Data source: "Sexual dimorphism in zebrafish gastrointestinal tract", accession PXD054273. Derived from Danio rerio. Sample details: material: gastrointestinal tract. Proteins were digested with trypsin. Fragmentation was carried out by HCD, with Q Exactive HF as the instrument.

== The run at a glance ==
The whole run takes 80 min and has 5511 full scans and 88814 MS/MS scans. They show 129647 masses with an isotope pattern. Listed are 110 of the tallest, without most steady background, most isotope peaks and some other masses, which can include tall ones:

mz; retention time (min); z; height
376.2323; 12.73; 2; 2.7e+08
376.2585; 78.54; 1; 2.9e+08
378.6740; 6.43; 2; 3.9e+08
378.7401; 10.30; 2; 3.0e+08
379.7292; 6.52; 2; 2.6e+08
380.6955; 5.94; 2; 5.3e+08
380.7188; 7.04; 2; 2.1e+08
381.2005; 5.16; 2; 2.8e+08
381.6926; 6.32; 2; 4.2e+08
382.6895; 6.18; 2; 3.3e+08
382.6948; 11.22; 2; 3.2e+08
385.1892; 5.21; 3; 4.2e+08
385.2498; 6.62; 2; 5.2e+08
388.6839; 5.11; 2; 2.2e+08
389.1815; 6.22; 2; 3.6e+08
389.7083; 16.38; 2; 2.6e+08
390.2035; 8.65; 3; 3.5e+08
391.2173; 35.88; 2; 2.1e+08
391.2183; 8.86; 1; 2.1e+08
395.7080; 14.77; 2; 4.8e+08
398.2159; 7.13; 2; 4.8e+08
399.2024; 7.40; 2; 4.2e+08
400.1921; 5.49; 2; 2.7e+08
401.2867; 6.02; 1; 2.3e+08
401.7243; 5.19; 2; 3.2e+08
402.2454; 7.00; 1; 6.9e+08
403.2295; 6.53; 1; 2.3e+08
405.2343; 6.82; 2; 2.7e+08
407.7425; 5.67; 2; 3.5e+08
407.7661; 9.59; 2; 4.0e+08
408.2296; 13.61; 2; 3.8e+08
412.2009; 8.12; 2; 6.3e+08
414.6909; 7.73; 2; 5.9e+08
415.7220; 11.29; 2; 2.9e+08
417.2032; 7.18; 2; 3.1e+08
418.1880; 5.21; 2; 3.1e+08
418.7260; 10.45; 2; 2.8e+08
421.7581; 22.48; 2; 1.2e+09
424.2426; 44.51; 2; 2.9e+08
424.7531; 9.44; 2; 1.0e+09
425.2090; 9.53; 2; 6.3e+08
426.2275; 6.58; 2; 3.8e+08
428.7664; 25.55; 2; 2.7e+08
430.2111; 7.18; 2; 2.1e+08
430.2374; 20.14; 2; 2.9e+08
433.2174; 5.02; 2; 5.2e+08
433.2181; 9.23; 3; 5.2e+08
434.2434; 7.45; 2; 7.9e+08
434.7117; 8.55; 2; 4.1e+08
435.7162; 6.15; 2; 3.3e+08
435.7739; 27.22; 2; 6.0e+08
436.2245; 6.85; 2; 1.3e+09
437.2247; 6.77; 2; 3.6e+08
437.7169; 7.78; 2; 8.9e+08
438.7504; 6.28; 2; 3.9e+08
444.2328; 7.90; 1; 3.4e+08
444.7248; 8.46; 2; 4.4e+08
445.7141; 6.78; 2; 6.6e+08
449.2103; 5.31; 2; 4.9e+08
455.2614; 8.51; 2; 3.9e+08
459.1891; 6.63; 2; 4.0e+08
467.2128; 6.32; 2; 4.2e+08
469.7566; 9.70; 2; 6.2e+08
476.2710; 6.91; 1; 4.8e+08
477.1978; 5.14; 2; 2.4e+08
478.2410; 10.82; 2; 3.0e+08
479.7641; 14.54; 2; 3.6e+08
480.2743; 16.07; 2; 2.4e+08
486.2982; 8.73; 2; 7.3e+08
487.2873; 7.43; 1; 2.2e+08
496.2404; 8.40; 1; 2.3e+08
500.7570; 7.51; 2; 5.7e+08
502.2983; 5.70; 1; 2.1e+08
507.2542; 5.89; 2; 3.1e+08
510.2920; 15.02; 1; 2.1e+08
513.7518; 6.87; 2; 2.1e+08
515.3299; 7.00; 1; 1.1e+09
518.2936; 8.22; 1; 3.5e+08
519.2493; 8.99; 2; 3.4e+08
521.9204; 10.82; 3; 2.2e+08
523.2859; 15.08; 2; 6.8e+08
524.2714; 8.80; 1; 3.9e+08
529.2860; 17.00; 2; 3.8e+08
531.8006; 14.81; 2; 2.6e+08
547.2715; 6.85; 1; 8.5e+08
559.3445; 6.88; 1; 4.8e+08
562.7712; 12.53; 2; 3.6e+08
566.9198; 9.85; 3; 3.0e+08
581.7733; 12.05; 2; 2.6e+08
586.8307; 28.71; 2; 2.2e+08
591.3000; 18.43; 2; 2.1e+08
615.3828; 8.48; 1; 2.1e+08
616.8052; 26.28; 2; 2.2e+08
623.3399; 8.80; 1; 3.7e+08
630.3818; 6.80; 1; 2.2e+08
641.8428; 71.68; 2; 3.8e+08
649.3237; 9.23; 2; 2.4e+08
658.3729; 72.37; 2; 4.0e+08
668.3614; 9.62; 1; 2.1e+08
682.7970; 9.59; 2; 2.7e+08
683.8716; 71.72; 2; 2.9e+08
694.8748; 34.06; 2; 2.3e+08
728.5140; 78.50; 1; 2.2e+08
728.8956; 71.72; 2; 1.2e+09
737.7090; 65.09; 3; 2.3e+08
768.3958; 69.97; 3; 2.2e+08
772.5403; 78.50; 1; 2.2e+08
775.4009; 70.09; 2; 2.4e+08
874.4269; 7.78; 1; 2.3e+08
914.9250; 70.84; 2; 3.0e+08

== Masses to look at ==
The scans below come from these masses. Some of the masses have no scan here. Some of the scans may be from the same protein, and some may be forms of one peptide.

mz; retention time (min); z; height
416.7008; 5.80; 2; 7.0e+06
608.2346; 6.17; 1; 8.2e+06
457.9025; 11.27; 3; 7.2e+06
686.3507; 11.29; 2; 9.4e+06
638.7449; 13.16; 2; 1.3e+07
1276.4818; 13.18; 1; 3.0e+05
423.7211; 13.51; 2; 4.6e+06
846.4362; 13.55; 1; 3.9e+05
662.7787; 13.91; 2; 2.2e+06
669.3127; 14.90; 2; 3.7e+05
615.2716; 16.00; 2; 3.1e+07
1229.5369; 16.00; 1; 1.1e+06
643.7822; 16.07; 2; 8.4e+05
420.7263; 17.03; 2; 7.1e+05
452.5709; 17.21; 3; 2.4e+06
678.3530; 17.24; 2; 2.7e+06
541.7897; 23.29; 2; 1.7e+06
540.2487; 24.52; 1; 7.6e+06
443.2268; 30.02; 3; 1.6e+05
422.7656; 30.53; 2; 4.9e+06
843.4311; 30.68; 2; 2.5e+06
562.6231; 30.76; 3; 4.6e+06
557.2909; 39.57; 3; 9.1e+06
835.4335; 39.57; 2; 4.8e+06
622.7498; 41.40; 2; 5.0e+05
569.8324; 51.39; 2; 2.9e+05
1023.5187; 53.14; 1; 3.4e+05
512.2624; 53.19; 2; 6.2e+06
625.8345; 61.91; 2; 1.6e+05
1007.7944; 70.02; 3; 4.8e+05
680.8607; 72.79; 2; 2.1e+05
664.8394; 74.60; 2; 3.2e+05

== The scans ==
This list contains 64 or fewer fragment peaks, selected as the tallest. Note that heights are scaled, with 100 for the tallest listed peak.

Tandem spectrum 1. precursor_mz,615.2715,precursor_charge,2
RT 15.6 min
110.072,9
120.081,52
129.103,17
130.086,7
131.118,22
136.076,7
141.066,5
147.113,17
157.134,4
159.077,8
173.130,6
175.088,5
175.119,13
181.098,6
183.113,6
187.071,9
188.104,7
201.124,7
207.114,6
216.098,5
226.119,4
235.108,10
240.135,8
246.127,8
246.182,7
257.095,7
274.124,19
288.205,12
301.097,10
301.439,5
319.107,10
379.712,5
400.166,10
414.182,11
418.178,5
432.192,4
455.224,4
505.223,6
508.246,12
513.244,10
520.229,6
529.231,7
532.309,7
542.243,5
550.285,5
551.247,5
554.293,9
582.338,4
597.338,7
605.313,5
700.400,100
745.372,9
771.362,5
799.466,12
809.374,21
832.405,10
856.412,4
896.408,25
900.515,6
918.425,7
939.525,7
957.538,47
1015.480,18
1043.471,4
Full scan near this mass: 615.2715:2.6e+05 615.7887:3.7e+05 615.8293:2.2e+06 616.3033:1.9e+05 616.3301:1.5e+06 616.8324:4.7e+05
Interpretation: ADFSGM[Oxidation]TEEVK - 0.99
Ions assigned:
mz,ion
120.081,imm(F)
129.103,y1-18
130.086,y1-17
147.113,y1
159.077,a2
187.071,b2
246.182,y2
513.244,y9-18^2+
605.313,y5
745.372,y7-64
809.374,y7
832.405,y8-64
896.408,y8
1043.471,y9

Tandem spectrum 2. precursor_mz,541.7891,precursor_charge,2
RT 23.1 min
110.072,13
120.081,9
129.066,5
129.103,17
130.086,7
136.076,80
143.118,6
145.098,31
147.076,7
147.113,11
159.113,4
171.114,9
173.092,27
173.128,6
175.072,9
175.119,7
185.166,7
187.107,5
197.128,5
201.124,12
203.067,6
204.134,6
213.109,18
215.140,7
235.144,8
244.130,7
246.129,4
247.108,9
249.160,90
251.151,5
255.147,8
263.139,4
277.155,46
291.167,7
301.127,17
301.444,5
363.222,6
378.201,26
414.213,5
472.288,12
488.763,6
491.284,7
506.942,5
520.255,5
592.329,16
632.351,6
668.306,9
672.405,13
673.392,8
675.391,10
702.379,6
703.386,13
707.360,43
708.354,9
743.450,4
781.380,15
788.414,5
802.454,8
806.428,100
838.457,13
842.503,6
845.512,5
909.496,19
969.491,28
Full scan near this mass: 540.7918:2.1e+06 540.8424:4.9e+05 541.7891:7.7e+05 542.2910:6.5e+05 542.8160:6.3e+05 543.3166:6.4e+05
Interpretation: IYVDTISSGK - 0.99
Ions assigned:
mz,ion
129.103,y1-18
130.086,y1-17
136.076,imm(Y)
147.076,internal SS-28
147.113,y1
173.128,internal IS-28
175.072,internal SS
187.107,y2-17
197.128,internal TI-18
201.124,internal IS
204.134,y2
215.140,internal TI
235.144,internal YV-28
249.160,a2
263.139,internal YV
277.155,b2
291.167,y3
378.201,y4
491.284,y5
592.329,y6
707.360,y7
788.414,y8-18
806.428,y8
969.491,y9

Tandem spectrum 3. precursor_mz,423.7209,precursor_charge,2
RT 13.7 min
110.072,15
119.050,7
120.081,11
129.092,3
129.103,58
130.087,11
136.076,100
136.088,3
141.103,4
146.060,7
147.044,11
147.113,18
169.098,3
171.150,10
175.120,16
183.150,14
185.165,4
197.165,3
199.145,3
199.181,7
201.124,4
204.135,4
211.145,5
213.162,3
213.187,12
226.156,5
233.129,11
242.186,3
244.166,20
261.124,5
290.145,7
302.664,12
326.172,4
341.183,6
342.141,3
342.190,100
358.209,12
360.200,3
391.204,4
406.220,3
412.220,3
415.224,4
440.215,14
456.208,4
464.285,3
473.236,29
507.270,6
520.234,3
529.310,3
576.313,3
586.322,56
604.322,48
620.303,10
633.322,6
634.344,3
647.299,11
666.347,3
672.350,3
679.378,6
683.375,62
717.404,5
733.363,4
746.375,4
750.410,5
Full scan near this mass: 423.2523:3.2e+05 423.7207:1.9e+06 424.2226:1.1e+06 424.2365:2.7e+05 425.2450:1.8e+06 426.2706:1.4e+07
Interpretation: YPLDNPK - 0.99
Ions assigned:
mz,ion
129.103,y1-18
130.087,y1-17
136.076,imm(Y)
147.113,y1
183.150,internal PL-28
211.145,internal PL
226.156,y2-18
233.129,a2
244.166,y2
261.124,b2
326.172,internal PLD
341.183,y3-17
342.190,y6^2+
358.209,y3
440.215,internal PLDN
456.208,y4-17
473.236,y4
586.322,y5
666.347,y6-17
683.375,y6

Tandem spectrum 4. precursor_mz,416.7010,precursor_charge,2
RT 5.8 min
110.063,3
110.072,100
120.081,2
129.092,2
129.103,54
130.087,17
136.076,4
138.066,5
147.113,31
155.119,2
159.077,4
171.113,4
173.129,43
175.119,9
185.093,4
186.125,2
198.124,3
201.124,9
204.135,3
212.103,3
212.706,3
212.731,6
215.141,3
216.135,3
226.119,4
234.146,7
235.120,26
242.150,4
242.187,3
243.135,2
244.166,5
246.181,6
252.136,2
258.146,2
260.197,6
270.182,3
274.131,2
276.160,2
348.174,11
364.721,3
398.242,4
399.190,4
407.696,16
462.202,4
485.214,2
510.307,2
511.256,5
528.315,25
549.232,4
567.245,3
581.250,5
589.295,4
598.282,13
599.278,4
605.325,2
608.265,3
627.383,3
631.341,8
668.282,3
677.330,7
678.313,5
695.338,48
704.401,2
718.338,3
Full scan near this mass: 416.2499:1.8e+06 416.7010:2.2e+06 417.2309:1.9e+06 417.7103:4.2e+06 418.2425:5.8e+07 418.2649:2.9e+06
Interpretation: HPSYNSK - 0.99
Ions assigned:
mz,ion
110.072,imm(H)
129.103,y1-18
130.087,y1-17
136.076,imm(Y)
147.113,y1
185.093,internal PS
216.135,y2-18
234.146,y2
235.120,b2
348.174,y6^2+
407.696,precursor-18^2+
462.202,internal PSYN
485.214,b4
511.256,y4
549.232,internal PSYNS
581.250,b5-18
598.282,y5
668.282,b6-18
677.330,y6-18
678.313,y6-17
695.338,y6

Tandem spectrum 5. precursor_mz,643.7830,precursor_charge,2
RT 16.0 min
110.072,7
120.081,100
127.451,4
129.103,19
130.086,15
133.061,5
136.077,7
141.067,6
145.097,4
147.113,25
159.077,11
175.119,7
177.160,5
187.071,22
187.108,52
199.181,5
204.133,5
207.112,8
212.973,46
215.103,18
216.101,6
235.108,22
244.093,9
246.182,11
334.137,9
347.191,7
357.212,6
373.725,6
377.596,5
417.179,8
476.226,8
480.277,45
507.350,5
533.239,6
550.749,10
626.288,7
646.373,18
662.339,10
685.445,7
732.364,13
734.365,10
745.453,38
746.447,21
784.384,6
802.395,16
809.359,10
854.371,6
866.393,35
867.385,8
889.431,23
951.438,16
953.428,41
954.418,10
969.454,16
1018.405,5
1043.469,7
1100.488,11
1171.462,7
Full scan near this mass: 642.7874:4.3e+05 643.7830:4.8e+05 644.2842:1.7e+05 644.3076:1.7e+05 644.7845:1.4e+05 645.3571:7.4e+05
Compared with scan 1, the neutral mass is about 57.02 Da heavier. Recurring here: scan 1's b2, y1 and y2. Shifted by that mass: scan 1's y5 to 662.339, y7 to 866.393, y8 to 953.428, y9 to 1100.488.
Interpretation: ADFSGM[Oxidation]TE[Carbamidomethyl]EVK - 0.60; else ADFSGM[Oxidation]TEE[Carbamidomethyl]VK - 0.10; else something else - 0.30
The peaks do not settle the modification site.
Ions assigned (best match):
mz,ion
120.081,imm(F)
129.103,y1-18
130.086,y1-17
147.113,y1
159.077,a2
187.071,b2
246.182,y2
334.137,b3
357.212,y3-18
550.749,y9^2+
662.339,y5
802.395,y7-64
809.359,y6
866.393,y7
889.431,y8-64
953.428,y8
1100.488,y9

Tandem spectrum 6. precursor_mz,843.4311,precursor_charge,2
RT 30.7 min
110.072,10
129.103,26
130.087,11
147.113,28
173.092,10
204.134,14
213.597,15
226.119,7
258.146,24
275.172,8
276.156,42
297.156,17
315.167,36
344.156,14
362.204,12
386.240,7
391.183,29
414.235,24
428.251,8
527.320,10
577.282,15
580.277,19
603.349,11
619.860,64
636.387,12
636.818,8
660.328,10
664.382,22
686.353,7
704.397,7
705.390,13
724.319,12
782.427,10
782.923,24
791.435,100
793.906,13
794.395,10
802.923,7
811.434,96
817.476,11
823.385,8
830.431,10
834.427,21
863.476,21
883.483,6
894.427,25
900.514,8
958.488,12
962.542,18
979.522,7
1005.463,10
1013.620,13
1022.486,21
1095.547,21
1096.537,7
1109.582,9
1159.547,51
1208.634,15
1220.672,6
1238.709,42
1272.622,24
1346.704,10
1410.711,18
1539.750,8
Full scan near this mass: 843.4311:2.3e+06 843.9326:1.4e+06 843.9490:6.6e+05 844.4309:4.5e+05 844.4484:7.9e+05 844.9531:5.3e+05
Interpretation: VSQVLHQAVM[Oxidation]SVDEK - 0.99
Ions assigned:
mz,ion
110.072,imm(H)
129.103,y1-18
130.087,y1-17
147.113,y1
258.146,y2-18
276.156,y2
297.156,b3-18
315.167,b3
386.240,a4
391.183,y3
414.235,b4
428.251,internal SQVL
527.320,b5
577.282,y5
580.277,y10^2+
636.387,a6
636.818,y11^2+
664.382,b6
686.353,y12^2+
724.319,y6
811.434,precursor-64^2+
823.385,y7
830.431,y8-64
834.427,precursor-18^2+
863.476,b8
894.427,y8
958.488,y9-64
962.542,b9
1005.463,y9-17
1022.486,y9
1095.547,y10-64
1109.582,b10
1159.547,y10
1208.634,y11-64
1272.622,y11
1346.704,b13-64
1410.711,b13
1539.750,b14

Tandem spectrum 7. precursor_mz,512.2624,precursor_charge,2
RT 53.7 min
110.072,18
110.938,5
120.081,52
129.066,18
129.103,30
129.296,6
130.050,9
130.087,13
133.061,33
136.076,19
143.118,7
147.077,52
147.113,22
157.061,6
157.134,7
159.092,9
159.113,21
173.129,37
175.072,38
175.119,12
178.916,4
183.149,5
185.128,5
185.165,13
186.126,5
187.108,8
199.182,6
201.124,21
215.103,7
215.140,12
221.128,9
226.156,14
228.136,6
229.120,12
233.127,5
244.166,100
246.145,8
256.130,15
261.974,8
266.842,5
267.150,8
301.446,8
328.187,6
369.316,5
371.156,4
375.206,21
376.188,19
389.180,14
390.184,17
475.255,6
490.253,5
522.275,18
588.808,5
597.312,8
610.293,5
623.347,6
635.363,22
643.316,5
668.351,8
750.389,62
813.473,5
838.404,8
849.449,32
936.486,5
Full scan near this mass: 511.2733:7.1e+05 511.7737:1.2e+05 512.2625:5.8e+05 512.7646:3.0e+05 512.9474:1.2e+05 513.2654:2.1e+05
Interpretation: SSVDLFMPK - 0.99
Ions assigned:
mz,ion
120.081,imm(F)
129.103,y1-18
130.087,y1-17
147.077,a2
147.113,y1
157.061,b2-18
159.113,internal SV-28
175.072,b2
187.108,internal SV
201.124,internal DL-28
215.103,internal VD
226.156,y2-18
229.120,internal DL
244.166,y2
246.145,a3
256.130,b3-18
328.187,internal VDL
371.156,b4-18
375.206,y3
376.188,internal DLF
475.255,internal VDLF
522.275,y4
635.363,y5
750.389,y6
849.449,y7
936.486,y8

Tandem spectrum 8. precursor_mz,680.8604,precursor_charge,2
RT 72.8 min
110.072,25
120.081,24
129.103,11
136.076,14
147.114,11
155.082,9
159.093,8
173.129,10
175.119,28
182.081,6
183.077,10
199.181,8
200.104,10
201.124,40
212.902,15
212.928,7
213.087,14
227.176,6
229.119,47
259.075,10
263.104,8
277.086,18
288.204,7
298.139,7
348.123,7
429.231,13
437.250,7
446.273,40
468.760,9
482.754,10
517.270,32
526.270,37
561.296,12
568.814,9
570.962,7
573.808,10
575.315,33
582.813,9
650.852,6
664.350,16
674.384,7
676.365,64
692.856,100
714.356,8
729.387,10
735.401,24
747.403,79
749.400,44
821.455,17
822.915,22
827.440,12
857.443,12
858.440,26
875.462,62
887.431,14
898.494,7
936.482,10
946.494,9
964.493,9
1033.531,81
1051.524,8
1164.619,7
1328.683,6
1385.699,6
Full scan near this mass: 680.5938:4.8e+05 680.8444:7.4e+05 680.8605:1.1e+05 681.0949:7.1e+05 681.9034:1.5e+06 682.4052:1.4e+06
Interpretation: DLVPDFLEVTGR - 0.99
Ions assigned:
mz,ion
120.081,imm(F)
175.119,y1
201.124,a2
229.119,b2
517.270,y9^2+
561.296,y5
674.384,y6
821.455,y7
936.482,y8
1033.531,y9
Probable co-eluting peptide: ISVHYNIHSLYGLM[Oxidation]EAQATESALR (4+, m/z 680.59): y2 288.204, b4 437.250, y4 446.273, y5 575.315, y6 676.365, b6 714.356, y7 747.403, b7 827.440, y8 875.462, y9 946.494, b10 1164.619

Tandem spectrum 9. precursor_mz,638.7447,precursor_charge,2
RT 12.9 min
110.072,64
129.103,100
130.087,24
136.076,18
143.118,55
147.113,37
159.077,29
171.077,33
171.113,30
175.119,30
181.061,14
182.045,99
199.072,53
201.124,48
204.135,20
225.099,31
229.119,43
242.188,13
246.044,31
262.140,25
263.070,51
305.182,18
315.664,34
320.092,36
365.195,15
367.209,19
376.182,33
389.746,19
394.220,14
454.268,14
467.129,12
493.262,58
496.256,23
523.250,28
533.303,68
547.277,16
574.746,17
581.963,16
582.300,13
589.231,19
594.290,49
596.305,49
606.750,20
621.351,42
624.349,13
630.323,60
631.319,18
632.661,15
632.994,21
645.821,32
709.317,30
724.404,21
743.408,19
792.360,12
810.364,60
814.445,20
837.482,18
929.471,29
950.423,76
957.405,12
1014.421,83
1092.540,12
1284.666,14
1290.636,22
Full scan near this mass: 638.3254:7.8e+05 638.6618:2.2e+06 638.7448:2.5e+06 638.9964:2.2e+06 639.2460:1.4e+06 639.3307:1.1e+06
Interpretation: DM[Oxidation]GM[Oxidation]TDAFNDK - 0.99
Ions assigned:
mz,ion
129.103,y1-18
130.087,y1-17
147.113,y1
199.072,b2-64
262.140,y2
263.070,b2
320.092,b3
376.182,y3
467.129,b4
523.250,y4
594.290,y5
606.750,precursor-64^2+
709.317,y6
792.360,y7-18
810.364,y7
950.423,y9-64
957.405,y8
1014.421,y9

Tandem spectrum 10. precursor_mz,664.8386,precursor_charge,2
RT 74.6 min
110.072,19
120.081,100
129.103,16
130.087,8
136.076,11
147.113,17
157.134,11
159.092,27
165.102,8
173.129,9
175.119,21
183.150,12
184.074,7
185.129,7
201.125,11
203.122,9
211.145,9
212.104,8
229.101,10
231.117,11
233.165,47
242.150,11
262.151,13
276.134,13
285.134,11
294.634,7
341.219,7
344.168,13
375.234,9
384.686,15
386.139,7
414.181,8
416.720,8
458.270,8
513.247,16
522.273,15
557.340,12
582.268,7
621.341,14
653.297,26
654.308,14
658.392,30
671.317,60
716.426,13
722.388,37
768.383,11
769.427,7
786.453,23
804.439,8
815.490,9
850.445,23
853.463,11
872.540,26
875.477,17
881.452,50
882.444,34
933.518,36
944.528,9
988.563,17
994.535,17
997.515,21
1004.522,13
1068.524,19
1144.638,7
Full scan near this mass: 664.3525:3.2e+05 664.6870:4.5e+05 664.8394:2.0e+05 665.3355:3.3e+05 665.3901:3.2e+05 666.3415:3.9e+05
Interpretation: FIWNDIM[Oxidation]VFK - 0.75; else something else - 0.25
Ions assigned:
mz,ion
120.081,imm(F)
129.103,y1-18
130.087,y1-17
147.113,y1
159.092,imm(W)
233.165,a2
768.383,y6
882.444,y7
1004.522,y8-64
1068.524,y8
Probable co-eluting peptide: HFEVSAPLIFQTVM[Oxidation]ISR (3+, m/z 664.35): y1 175.119, y2 262.151, b2 285.134, y3 375.234, b4 513.247, y4 522.273, y5 621.341, b6 671.317, y6 722.388, y7 850.445, b8 881.452, b9 994.535, y8 997.515

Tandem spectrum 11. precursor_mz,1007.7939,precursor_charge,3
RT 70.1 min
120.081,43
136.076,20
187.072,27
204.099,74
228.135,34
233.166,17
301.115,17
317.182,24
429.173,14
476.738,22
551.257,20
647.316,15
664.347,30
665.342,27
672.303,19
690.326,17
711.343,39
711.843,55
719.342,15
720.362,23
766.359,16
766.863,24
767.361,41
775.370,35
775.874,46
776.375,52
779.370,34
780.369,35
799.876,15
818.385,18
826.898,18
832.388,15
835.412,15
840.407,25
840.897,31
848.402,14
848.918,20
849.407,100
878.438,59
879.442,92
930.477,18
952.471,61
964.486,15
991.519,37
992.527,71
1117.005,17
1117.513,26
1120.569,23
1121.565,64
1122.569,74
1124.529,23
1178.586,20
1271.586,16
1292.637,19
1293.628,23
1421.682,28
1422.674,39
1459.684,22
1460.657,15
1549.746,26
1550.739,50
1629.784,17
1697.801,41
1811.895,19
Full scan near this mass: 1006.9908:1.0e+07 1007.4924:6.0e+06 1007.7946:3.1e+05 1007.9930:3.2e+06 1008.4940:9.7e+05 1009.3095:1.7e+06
Interpretation: YDSGGPLVC[Carbamidomethyl]GDTAVGITSFGDPHLC[Carbamidomethyl]NSPK - 0.60; else something else - 0.40
Ions assigned:
mz,ion
120.081,imm(F)
136.076,imm(Y)
476.738,y8^2+
672.303,b7-18
952.471,y8
1117.005,y21^2+
1117.513,y21^2+ iso1
1124.529,y10
1271.586,y11
1459.684,y13
1629.784,y15

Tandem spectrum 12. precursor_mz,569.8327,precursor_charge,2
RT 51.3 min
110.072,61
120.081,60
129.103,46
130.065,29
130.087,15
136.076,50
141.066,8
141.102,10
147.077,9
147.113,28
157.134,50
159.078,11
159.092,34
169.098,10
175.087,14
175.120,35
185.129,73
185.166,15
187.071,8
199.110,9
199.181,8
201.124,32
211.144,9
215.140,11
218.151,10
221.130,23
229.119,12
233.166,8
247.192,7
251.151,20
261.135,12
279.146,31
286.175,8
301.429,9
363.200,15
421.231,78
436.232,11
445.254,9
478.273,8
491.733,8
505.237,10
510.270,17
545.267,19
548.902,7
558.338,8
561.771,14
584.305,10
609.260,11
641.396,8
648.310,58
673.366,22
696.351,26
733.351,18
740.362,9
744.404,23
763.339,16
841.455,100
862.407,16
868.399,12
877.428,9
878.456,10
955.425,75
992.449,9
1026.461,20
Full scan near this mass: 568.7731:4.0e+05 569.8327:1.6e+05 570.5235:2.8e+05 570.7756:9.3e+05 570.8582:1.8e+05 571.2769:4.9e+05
Interpretation: LALPADLQAAR - 0.99
Ions assigned:
mz,ion
157.134,a2
175.120,y1
185.129,b2
421.231,y8^2+
445.254,y4
558.338,y5
673.366,y6
744.404,y7
841.455,y8

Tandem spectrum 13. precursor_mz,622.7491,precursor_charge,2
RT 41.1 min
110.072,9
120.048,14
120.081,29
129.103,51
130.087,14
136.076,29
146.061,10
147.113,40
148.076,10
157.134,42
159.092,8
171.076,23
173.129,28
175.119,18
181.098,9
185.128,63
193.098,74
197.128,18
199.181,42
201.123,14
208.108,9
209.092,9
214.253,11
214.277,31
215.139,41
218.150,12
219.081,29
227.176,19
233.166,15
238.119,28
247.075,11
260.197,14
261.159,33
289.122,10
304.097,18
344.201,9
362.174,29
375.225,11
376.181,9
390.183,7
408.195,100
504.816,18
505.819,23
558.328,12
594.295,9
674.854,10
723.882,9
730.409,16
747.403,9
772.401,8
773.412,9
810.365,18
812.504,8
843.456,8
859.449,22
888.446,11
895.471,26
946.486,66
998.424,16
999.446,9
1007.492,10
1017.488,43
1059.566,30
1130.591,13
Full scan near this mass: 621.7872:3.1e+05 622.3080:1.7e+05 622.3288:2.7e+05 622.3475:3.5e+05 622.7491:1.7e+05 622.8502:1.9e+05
Compared with scan 9, this peptide measures about 31.99 Da lighter. Recurring here: that scan's y1, y3, y5 and y7.
Interpretation: DMGMTDAFNDK - 0.90
Ions assigned:
mz,ion
120.081,imm(F)
129.103,y1-18
130.087,y1-17
147.113,y1
219.081,a2
247.075,b2
304.097,b3
376.181,y3
594.295,y5
810.365,y7
998.424,y9
Probable co-eluting peptide: LALSEQQVDLK (2+, m/z 622.35): b2 185.128, y2 260.197, y3 375.225, y6 730.409, y7 859.449, y8 946.486, y9 1059.566

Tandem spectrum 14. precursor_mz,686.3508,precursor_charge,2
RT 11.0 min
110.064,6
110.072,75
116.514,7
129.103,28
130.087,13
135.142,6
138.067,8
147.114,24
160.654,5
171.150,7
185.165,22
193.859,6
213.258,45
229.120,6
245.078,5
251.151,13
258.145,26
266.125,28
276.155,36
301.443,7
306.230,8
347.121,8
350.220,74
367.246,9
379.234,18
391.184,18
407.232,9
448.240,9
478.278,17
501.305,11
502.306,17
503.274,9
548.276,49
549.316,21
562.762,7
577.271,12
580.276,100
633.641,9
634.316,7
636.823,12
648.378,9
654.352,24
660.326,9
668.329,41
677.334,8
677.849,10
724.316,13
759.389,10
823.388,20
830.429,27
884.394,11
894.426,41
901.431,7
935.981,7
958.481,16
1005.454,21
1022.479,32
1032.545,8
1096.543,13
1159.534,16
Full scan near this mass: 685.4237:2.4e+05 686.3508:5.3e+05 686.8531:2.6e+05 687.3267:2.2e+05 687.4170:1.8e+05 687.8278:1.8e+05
Against scan 6, the neutral mass is about 314.16 Da lighter. Shared peaks include that scan's y5, y6, y7, y8, y9, y10, y10^2+ and y11^2+. Shifted by that mass: scan 6's b6 to 350.220 (b3 here), b8 to 549.316 (b5 here), b9 to 648.378 (b6 here), b13 to 1096.543 (b10 here).
Interpretation: VLHQAVM[Oxidation]SVDEK - 0.99
Ions assigned:
mz,ion
110.072,imm(H)
129.103,y1-18
130.087,y1-17
147.114,y1
185.165,a2
245.078,internal DE
251.151,internal LH
258.145,y2-18
266.125,internal HQ
276.155,y2
350.220,b3
391.184,y3
478.278,b4
548.276,y10-64^2+
549.316,b5
577.271,y5
580.276,y10^2+
636.823,y11^2+
648.378,b6
654.352,precursor-64^2+
677.334,precursor-18^2+
677.849,precursor-17^2+
724.316,y6
759.389,y7-64
823.388,y7
830.429,y8-64
894.426,y8
958.481,y9-64
1005.454,y9-17
1022.479,y9
1032.545,b10-64
1096.543,b10
1159.534,y10

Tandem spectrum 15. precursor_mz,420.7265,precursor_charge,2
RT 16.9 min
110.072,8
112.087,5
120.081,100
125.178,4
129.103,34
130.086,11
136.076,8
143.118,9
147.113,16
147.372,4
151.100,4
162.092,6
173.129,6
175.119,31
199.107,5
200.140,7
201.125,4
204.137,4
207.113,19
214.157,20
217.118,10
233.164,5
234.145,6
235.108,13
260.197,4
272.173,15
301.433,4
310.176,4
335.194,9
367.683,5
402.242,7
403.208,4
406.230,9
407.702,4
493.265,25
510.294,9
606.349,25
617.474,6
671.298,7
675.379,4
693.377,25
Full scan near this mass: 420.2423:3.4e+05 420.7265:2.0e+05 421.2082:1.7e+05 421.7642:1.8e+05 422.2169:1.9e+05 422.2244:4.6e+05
Interpretation: FSISATSK - 0.99
Ions assigned:
mz,ion
120.081,imm(F)
129.103,y1-18
130.086,y1-17
147.113,y1
173.129,internal SI-28
201.125,internal SI
207.113,a2
217.118,y2-17
234.145,y2
235.108,b2
335.194,y3
406.230,y4
493.265,y5
606.349,y6
693.377,y7

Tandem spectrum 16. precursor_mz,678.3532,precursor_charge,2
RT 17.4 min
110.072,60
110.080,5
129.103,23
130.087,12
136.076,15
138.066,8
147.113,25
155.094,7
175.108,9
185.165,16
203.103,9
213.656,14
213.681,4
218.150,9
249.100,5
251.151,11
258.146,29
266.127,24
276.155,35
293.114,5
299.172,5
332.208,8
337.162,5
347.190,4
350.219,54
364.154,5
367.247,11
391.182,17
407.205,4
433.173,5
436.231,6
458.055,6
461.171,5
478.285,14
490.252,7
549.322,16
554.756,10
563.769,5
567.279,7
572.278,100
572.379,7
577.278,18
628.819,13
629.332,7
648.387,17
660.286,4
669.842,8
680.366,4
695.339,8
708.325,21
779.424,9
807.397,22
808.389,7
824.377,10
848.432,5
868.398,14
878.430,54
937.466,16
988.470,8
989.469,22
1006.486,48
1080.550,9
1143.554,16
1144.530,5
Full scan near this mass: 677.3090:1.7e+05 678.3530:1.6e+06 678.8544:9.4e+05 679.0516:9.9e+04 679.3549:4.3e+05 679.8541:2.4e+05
Relative to scan 14, this peptide measures about 16.00 Da lighter. Recurring here: scan 14's b3, b4, b5, b6, y1, y2, y3 and y5. Moved by the same mass: scan 14's b10 to 1080.550, y6 to 708.325, y7 to 807.397, y8 to 878.430, y9 to 1006.486.
Interpretation: VLHQAVMSVDEK - 0.99
Ions assigned:
mz,ion
110.072,imm(H)
129.103,y1-18
130.087,y1-17
147.113,y1
185.165,a2
251.151,internal LH
258.146,y2-18
266.127,internal HQ
276.155,y2
299.172,internal QAV
332.208,b3-18
337.162,internal HQA
350.219,b3
391.182,y3
433.173,internal MSVD
436.231,internal HQAV
478.285,b4
490.252,y4
549.322,b5
563.769,y10-17^2+
572.278,y10^2+
577.278,y5
628.819,y11^2+
648.387,b6
669.842,precursor-17^2+
708.325,y6
779.424,b7
807.397,y7
878.430,y8
988.470,y9-18
989.469,y9-17
1006.486,y9
1080.550,b10
1143.554,y10

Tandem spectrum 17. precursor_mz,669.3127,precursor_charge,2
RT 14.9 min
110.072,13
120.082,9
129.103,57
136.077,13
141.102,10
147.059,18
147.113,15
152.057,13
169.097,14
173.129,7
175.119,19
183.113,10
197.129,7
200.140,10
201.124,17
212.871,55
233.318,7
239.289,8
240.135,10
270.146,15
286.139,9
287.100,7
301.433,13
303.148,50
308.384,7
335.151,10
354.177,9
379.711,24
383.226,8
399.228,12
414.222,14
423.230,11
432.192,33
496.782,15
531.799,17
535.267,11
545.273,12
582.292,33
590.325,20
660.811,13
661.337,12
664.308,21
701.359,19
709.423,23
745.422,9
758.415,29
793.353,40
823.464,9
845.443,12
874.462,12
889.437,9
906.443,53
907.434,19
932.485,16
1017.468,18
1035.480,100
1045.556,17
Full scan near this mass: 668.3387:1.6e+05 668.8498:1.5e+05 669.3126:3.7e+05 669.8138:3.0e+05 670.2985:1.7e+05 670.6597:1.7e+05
Interpretation: [Carbamyl]-MKELEESIC[Carbamidomethyl]R - 0.90
Ions assigned:
mz,ion
147.059,a1
173.129,internal SI-28
175.119,y1
183.113,internal SI-18
201.124,internal SI
303.148,b2
335.151,y2
432.192,b3
535.267,y4
545.273,b4
582.292,y9^2+
660.811,precursor-17^2+
664.308,y5
793.353,y6
906.443,y7
1017.468,y8-18
1035.480,y8

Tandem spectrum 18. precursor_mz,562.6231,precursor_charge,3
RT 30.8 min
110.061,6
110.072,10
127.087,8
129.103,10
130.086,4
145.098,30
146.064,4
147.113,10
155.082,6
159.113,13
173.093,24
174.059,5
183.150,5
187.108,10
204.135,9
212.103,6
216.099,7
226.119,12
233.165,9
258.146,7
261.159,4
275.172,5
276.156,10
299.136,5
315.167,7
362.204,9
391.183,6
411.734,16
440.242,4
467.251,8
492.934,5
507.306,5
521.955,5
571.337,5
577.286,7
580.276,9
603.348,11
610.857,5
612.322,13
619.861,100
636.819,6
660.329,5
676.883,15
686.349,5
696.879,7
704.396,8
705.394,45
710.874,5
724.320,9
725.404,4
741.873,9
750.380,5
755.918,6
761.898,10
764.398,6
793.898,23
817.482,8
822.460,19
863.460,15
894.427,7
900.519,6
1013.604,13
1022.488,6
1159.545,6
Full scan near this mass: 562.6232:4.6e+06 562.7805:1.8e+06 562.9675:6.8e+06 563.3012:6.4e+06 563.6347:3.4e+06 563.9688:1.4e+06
The same neutral mass as scan 6, in a different charge state and at about the same time. The peaks in common include scan 6's y5, y6, y8, y9, y10, y10^2+, y11^2+ and y12^2+.
Interpretation: VSQVLHQAVM[Oxidation]SVDEK - 0.99
Ions assigned:
mz,ion
110.072,imm(H)
129.103,y1-18
130.086,y1-17
147.113,y1
159.113,a2
187.108,b2
258.146,y2-18
276.156,y2
315.167,b3
391.183,y3
577.286,y5
580.276,y10^2+
636.819,y11^2+
686.349,y12^2+
724.320,y6
741.873,y13-17^2+
750.380,y13^2+
761.898,y14-64^2+
793.898,y14^2+
894.427,y8
1022.488,y9
1159.545,y10

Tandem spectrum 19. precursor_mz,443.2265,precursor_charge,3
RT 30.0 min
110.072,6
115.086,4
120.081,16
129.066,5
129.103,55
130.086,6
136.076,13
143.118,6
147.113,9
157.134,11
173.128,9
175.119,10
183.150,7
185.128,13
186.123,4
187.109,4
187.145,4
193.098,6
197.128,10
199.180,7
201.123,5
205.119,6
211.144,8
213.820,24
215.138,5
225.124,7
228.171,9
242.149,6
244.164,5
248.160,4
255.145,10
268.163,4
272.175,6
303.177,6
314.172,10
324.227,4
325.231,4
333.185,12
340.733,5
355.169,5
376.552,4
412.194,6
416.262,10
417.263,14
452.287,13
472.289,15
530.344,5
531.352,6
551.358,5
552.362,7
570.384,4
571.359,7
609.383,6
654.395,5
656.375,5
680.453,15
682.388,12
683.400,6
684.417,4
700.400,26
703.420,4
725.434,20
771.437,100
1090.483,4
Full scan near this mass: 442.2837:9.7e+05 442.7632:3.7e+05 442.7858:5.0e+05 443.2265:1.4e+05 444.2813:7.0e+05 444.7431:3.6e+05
Interpretation: unidentified

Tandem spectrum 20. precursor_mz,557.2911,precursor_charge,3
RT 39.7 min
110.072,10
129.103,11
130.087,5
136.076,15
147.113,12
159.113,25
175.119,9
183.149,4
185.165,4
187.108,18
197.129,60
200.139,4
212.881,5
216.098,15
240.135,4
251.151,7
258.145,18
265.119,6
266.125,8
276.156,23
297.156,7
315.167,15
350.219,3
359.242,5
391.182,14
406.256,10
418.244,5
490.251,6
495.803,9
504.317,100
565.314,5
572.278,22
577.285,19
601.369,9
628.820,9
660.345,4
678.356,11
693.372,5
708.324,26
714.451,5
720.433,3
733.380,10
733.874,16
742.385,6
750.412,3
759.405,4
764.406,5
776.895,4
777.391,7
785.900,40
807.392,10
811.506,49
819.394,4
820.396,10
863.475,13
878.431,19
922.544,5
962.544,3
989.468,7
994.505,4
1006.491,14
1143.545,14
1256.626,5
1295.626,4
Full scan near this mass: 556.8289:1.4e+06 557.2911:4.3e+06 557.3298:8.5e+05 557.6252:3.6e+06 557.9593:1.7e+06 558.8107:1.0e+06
Compared with scan 18, this peptide measures about 16.00 Da lighter. The peaks in common include that scan's b2, b3, y1, y2, y3 and y5. Shifted by that mass, divided by the ion's charge: that scan's y6 to 708.324, y8 to 878.431, y9 to 1006.491, y10 to 1143.545, y10^2+ to 572.278.
Interpretation: VSQVLHQAVMSVDEK - 0.99
Ions assigned:
mz,ion
110.072,imm(H)
129.103,y1-18
130.087,y1-17
147.113,y1
159.113,a2
187.108,b2
216.098,internal SQ
251.151,internal LH
258.145,y2-18
266.125,internal HQ
276.156,y2
297.156,b3-18
315.167,b3
350.219,internal VLH
391.182,y3
490.251,y4
572.278,y10^2+
577.285,y5
628.820,y11^2+
678.356,y12^2+
708.324,y6
733.380,y13-18^2+
733.874,y13-17^2+
742.385,y13^2+
776.895,y14-18^2+
777.391,y14-17^2+
785.900,y14^2+
807.392,y7
863.475,b8
878.431,y8
962.544,b9
989.468,y9-17
1006.491,y9
1143.545,y10
1256.626,y11

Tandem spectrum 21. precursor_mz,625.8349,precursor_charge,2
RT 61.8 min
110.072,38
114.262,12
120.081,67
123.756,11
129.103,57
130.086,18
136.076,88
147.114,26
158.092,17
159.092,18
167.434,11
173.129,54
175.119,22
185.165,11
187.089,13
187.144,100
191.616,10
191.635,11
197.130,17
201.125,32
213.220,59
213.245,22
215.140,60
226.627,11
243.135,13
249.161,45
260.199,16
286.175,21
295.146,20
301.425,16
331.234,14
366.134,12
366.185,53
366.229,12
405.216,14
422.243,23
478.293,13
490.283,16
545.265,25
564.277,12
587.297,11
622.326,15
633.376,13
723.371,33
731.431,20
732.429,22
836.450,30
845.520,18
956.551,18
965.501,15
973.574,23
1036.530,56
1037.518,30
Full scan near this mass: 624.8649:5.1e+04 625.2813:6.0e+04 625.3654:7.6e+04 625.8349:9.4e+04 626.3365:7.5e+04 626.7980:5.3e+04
Interpretation: TLAEITAEFQK - 0.99
Ions assigned:
mz,ion
120.081,imm(F)
129.103,y1-18
130.086,y1-17
147.114,y1
187.144,a2
197.130,b2-18
215.140,b2
286.175,b3
405.216,y3-17
422.243,y3
622.326,y5
723.371,y6
836.450,y7
965.501,y8
1036.530,y9

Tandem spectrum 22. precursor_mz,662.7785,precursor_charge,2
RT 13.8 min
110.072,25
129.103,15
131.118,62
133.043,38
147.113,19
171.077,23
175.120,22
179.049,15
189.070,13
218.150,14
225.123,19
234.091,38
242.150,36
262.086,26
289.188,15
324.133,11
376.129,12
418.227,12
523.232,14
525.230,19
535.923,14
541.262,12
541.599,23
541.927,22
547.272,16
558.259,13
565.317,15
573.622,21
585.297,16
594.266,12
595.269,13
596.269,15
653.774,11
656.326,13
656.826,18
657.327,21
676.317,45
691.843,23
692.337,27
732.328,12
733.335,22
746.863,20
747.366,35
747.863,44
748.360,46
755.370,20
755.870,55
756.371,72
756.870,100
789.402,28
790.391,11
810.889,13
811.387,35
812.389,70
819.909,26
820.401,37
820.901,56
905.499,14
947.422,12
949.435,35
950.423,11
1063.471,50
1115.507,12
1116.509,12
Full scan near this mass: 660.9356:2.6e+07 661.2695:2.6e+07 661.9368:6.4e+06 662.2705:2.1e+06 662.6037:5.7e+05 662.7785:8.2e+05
Interpretation: C[Carbamidomethyl]TNC[Carbamidomethyl]IEEEAAK - 0.99
Ions assigned:
mz,ion
129.103,y1-18
133.043,a1
147.113,y1
218.150,y2
234.091,a2
262.086,b2
289.188,y3
376.129,b3
418.227,y4
523.232,y9-18^2+
547.272,y5
653.774,precursor-18^2+
676.317,y6
789.402,y7
949.435,y8
1063.471,y9

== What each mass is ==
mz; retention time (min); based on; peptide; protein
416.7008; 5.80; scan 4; HPSYNSK; si:dkey-78l4.10
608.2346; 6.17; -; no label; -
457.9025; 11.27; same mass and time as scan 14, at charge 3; VLHQAVM[Oxidation]SVDEK; serpina1
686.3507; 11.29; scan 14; VLHQAVM[Oxidation]SVDEK; serpina1
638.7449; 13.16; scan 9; DM[Oxidation]GM[Oxidation]TDAFNDK; serpina1
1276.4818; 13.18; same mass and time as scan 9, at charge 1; DM[Oxidation]GM[Oxidation]TDAFNDK; serpina1
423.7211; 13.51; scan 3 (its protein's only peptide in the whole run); YPLDNPK; gig2e (rests on one peptide)
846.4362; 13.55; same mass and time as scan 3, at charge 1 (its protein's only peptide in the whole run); YPLDNPK; gig2e (rests on one peptide)
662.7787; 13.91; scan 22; C[Carbamidomethyl]TNC[Carbamidomethyl]IEEEAAK; cldn3d
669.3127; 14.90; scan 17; [Carbamyl]-MKELEESIC[Carbamidomethyl]R; serpina1
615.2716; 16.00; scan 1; ADFSGM[Oxidation]TEEVK; serpina1
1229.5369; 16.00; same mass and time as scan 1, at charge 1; ADFSGM[Oxidation]TEEVK; serpina1
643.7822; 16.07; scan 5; ADFSGM[Oxidation]TE[Carbamidomethyl]EVK (uncertain); serpina1, if the peptide is right
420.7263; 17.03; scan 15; FSISATSK; serpina1
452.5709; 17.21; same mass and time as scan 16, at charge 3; VLHQAVMSVDEK; serpina1
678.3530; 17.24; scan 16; VLHQAVMSVDEK; serpina1
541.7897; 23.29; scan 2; IYVDTISSGK; gbp1
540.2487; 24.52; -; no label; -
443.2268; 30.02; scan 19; no label; -
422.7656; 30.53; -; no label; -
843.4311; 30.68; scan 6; VSQVLHQAVM[Oxidation]SVDEK; serpina1
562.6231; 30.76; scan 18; VSQVLHQAVM[Oxidation]SVDEK; serpina1
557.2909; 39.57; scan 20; VSQVLHQAVMSVDEK; serpina1
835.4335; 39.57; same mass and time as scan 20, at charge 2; VSQVLHQAVMSVDEK; serpina1
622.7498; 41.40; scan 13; DMGMTDAFNDK; serpina1
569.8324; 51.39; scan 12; LALPADLQAAR; cldn3d
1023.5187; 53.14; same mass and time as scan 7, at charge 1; SSVDLFMPK; serpina1
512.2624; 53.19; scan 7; SSVDLFMPK; serpina1
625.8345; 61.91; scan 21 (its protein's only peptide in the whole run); TLAEITAEFQK; Solute carrier family 2, facilitated glucose transporter member 5 (A0A8M1RKJ3) (rests on one peptide)
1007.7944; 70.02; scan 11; YDSGGPLVC[Carbamidomethyl]GDTAVGITSFGDPHLC[Carbamidomethyl]NSPK (uncertain); si:dkey-78l4.10, if the peptide is right
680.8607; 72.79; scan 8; DLVPDFLEVTGR; gbp1
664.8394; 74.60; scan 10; FIWNDIM[Oxidation]VFK (uncertain); si:dkey-78l4.10, if the peptide is right

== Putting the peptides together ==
- Scans 1, 6, 7, 9, 13, 14, 15, 16, 17, 18 and 20: 7 peptides of Alpha-1-antitrypsin precursor (serpina1, Q5SPJ4). These scans cover residues 296-305, 318-334, 341-362 and 365-379 of its 429 residues. Scan 5 may belong here too.
- Scans 2 and 8: 2 peptides of Guanylate-binding protein 1 isoform X1 (gbp1, A0AC58GPQ2). These scans cover residues 257-268 and 299-308 of its 622 residues.
- Scans 12 and 22: 2 peptides of Claudin-3 (cldn3d, Q90XR2). These scans cover residues 71-81 and 104-114 of its 218 residues.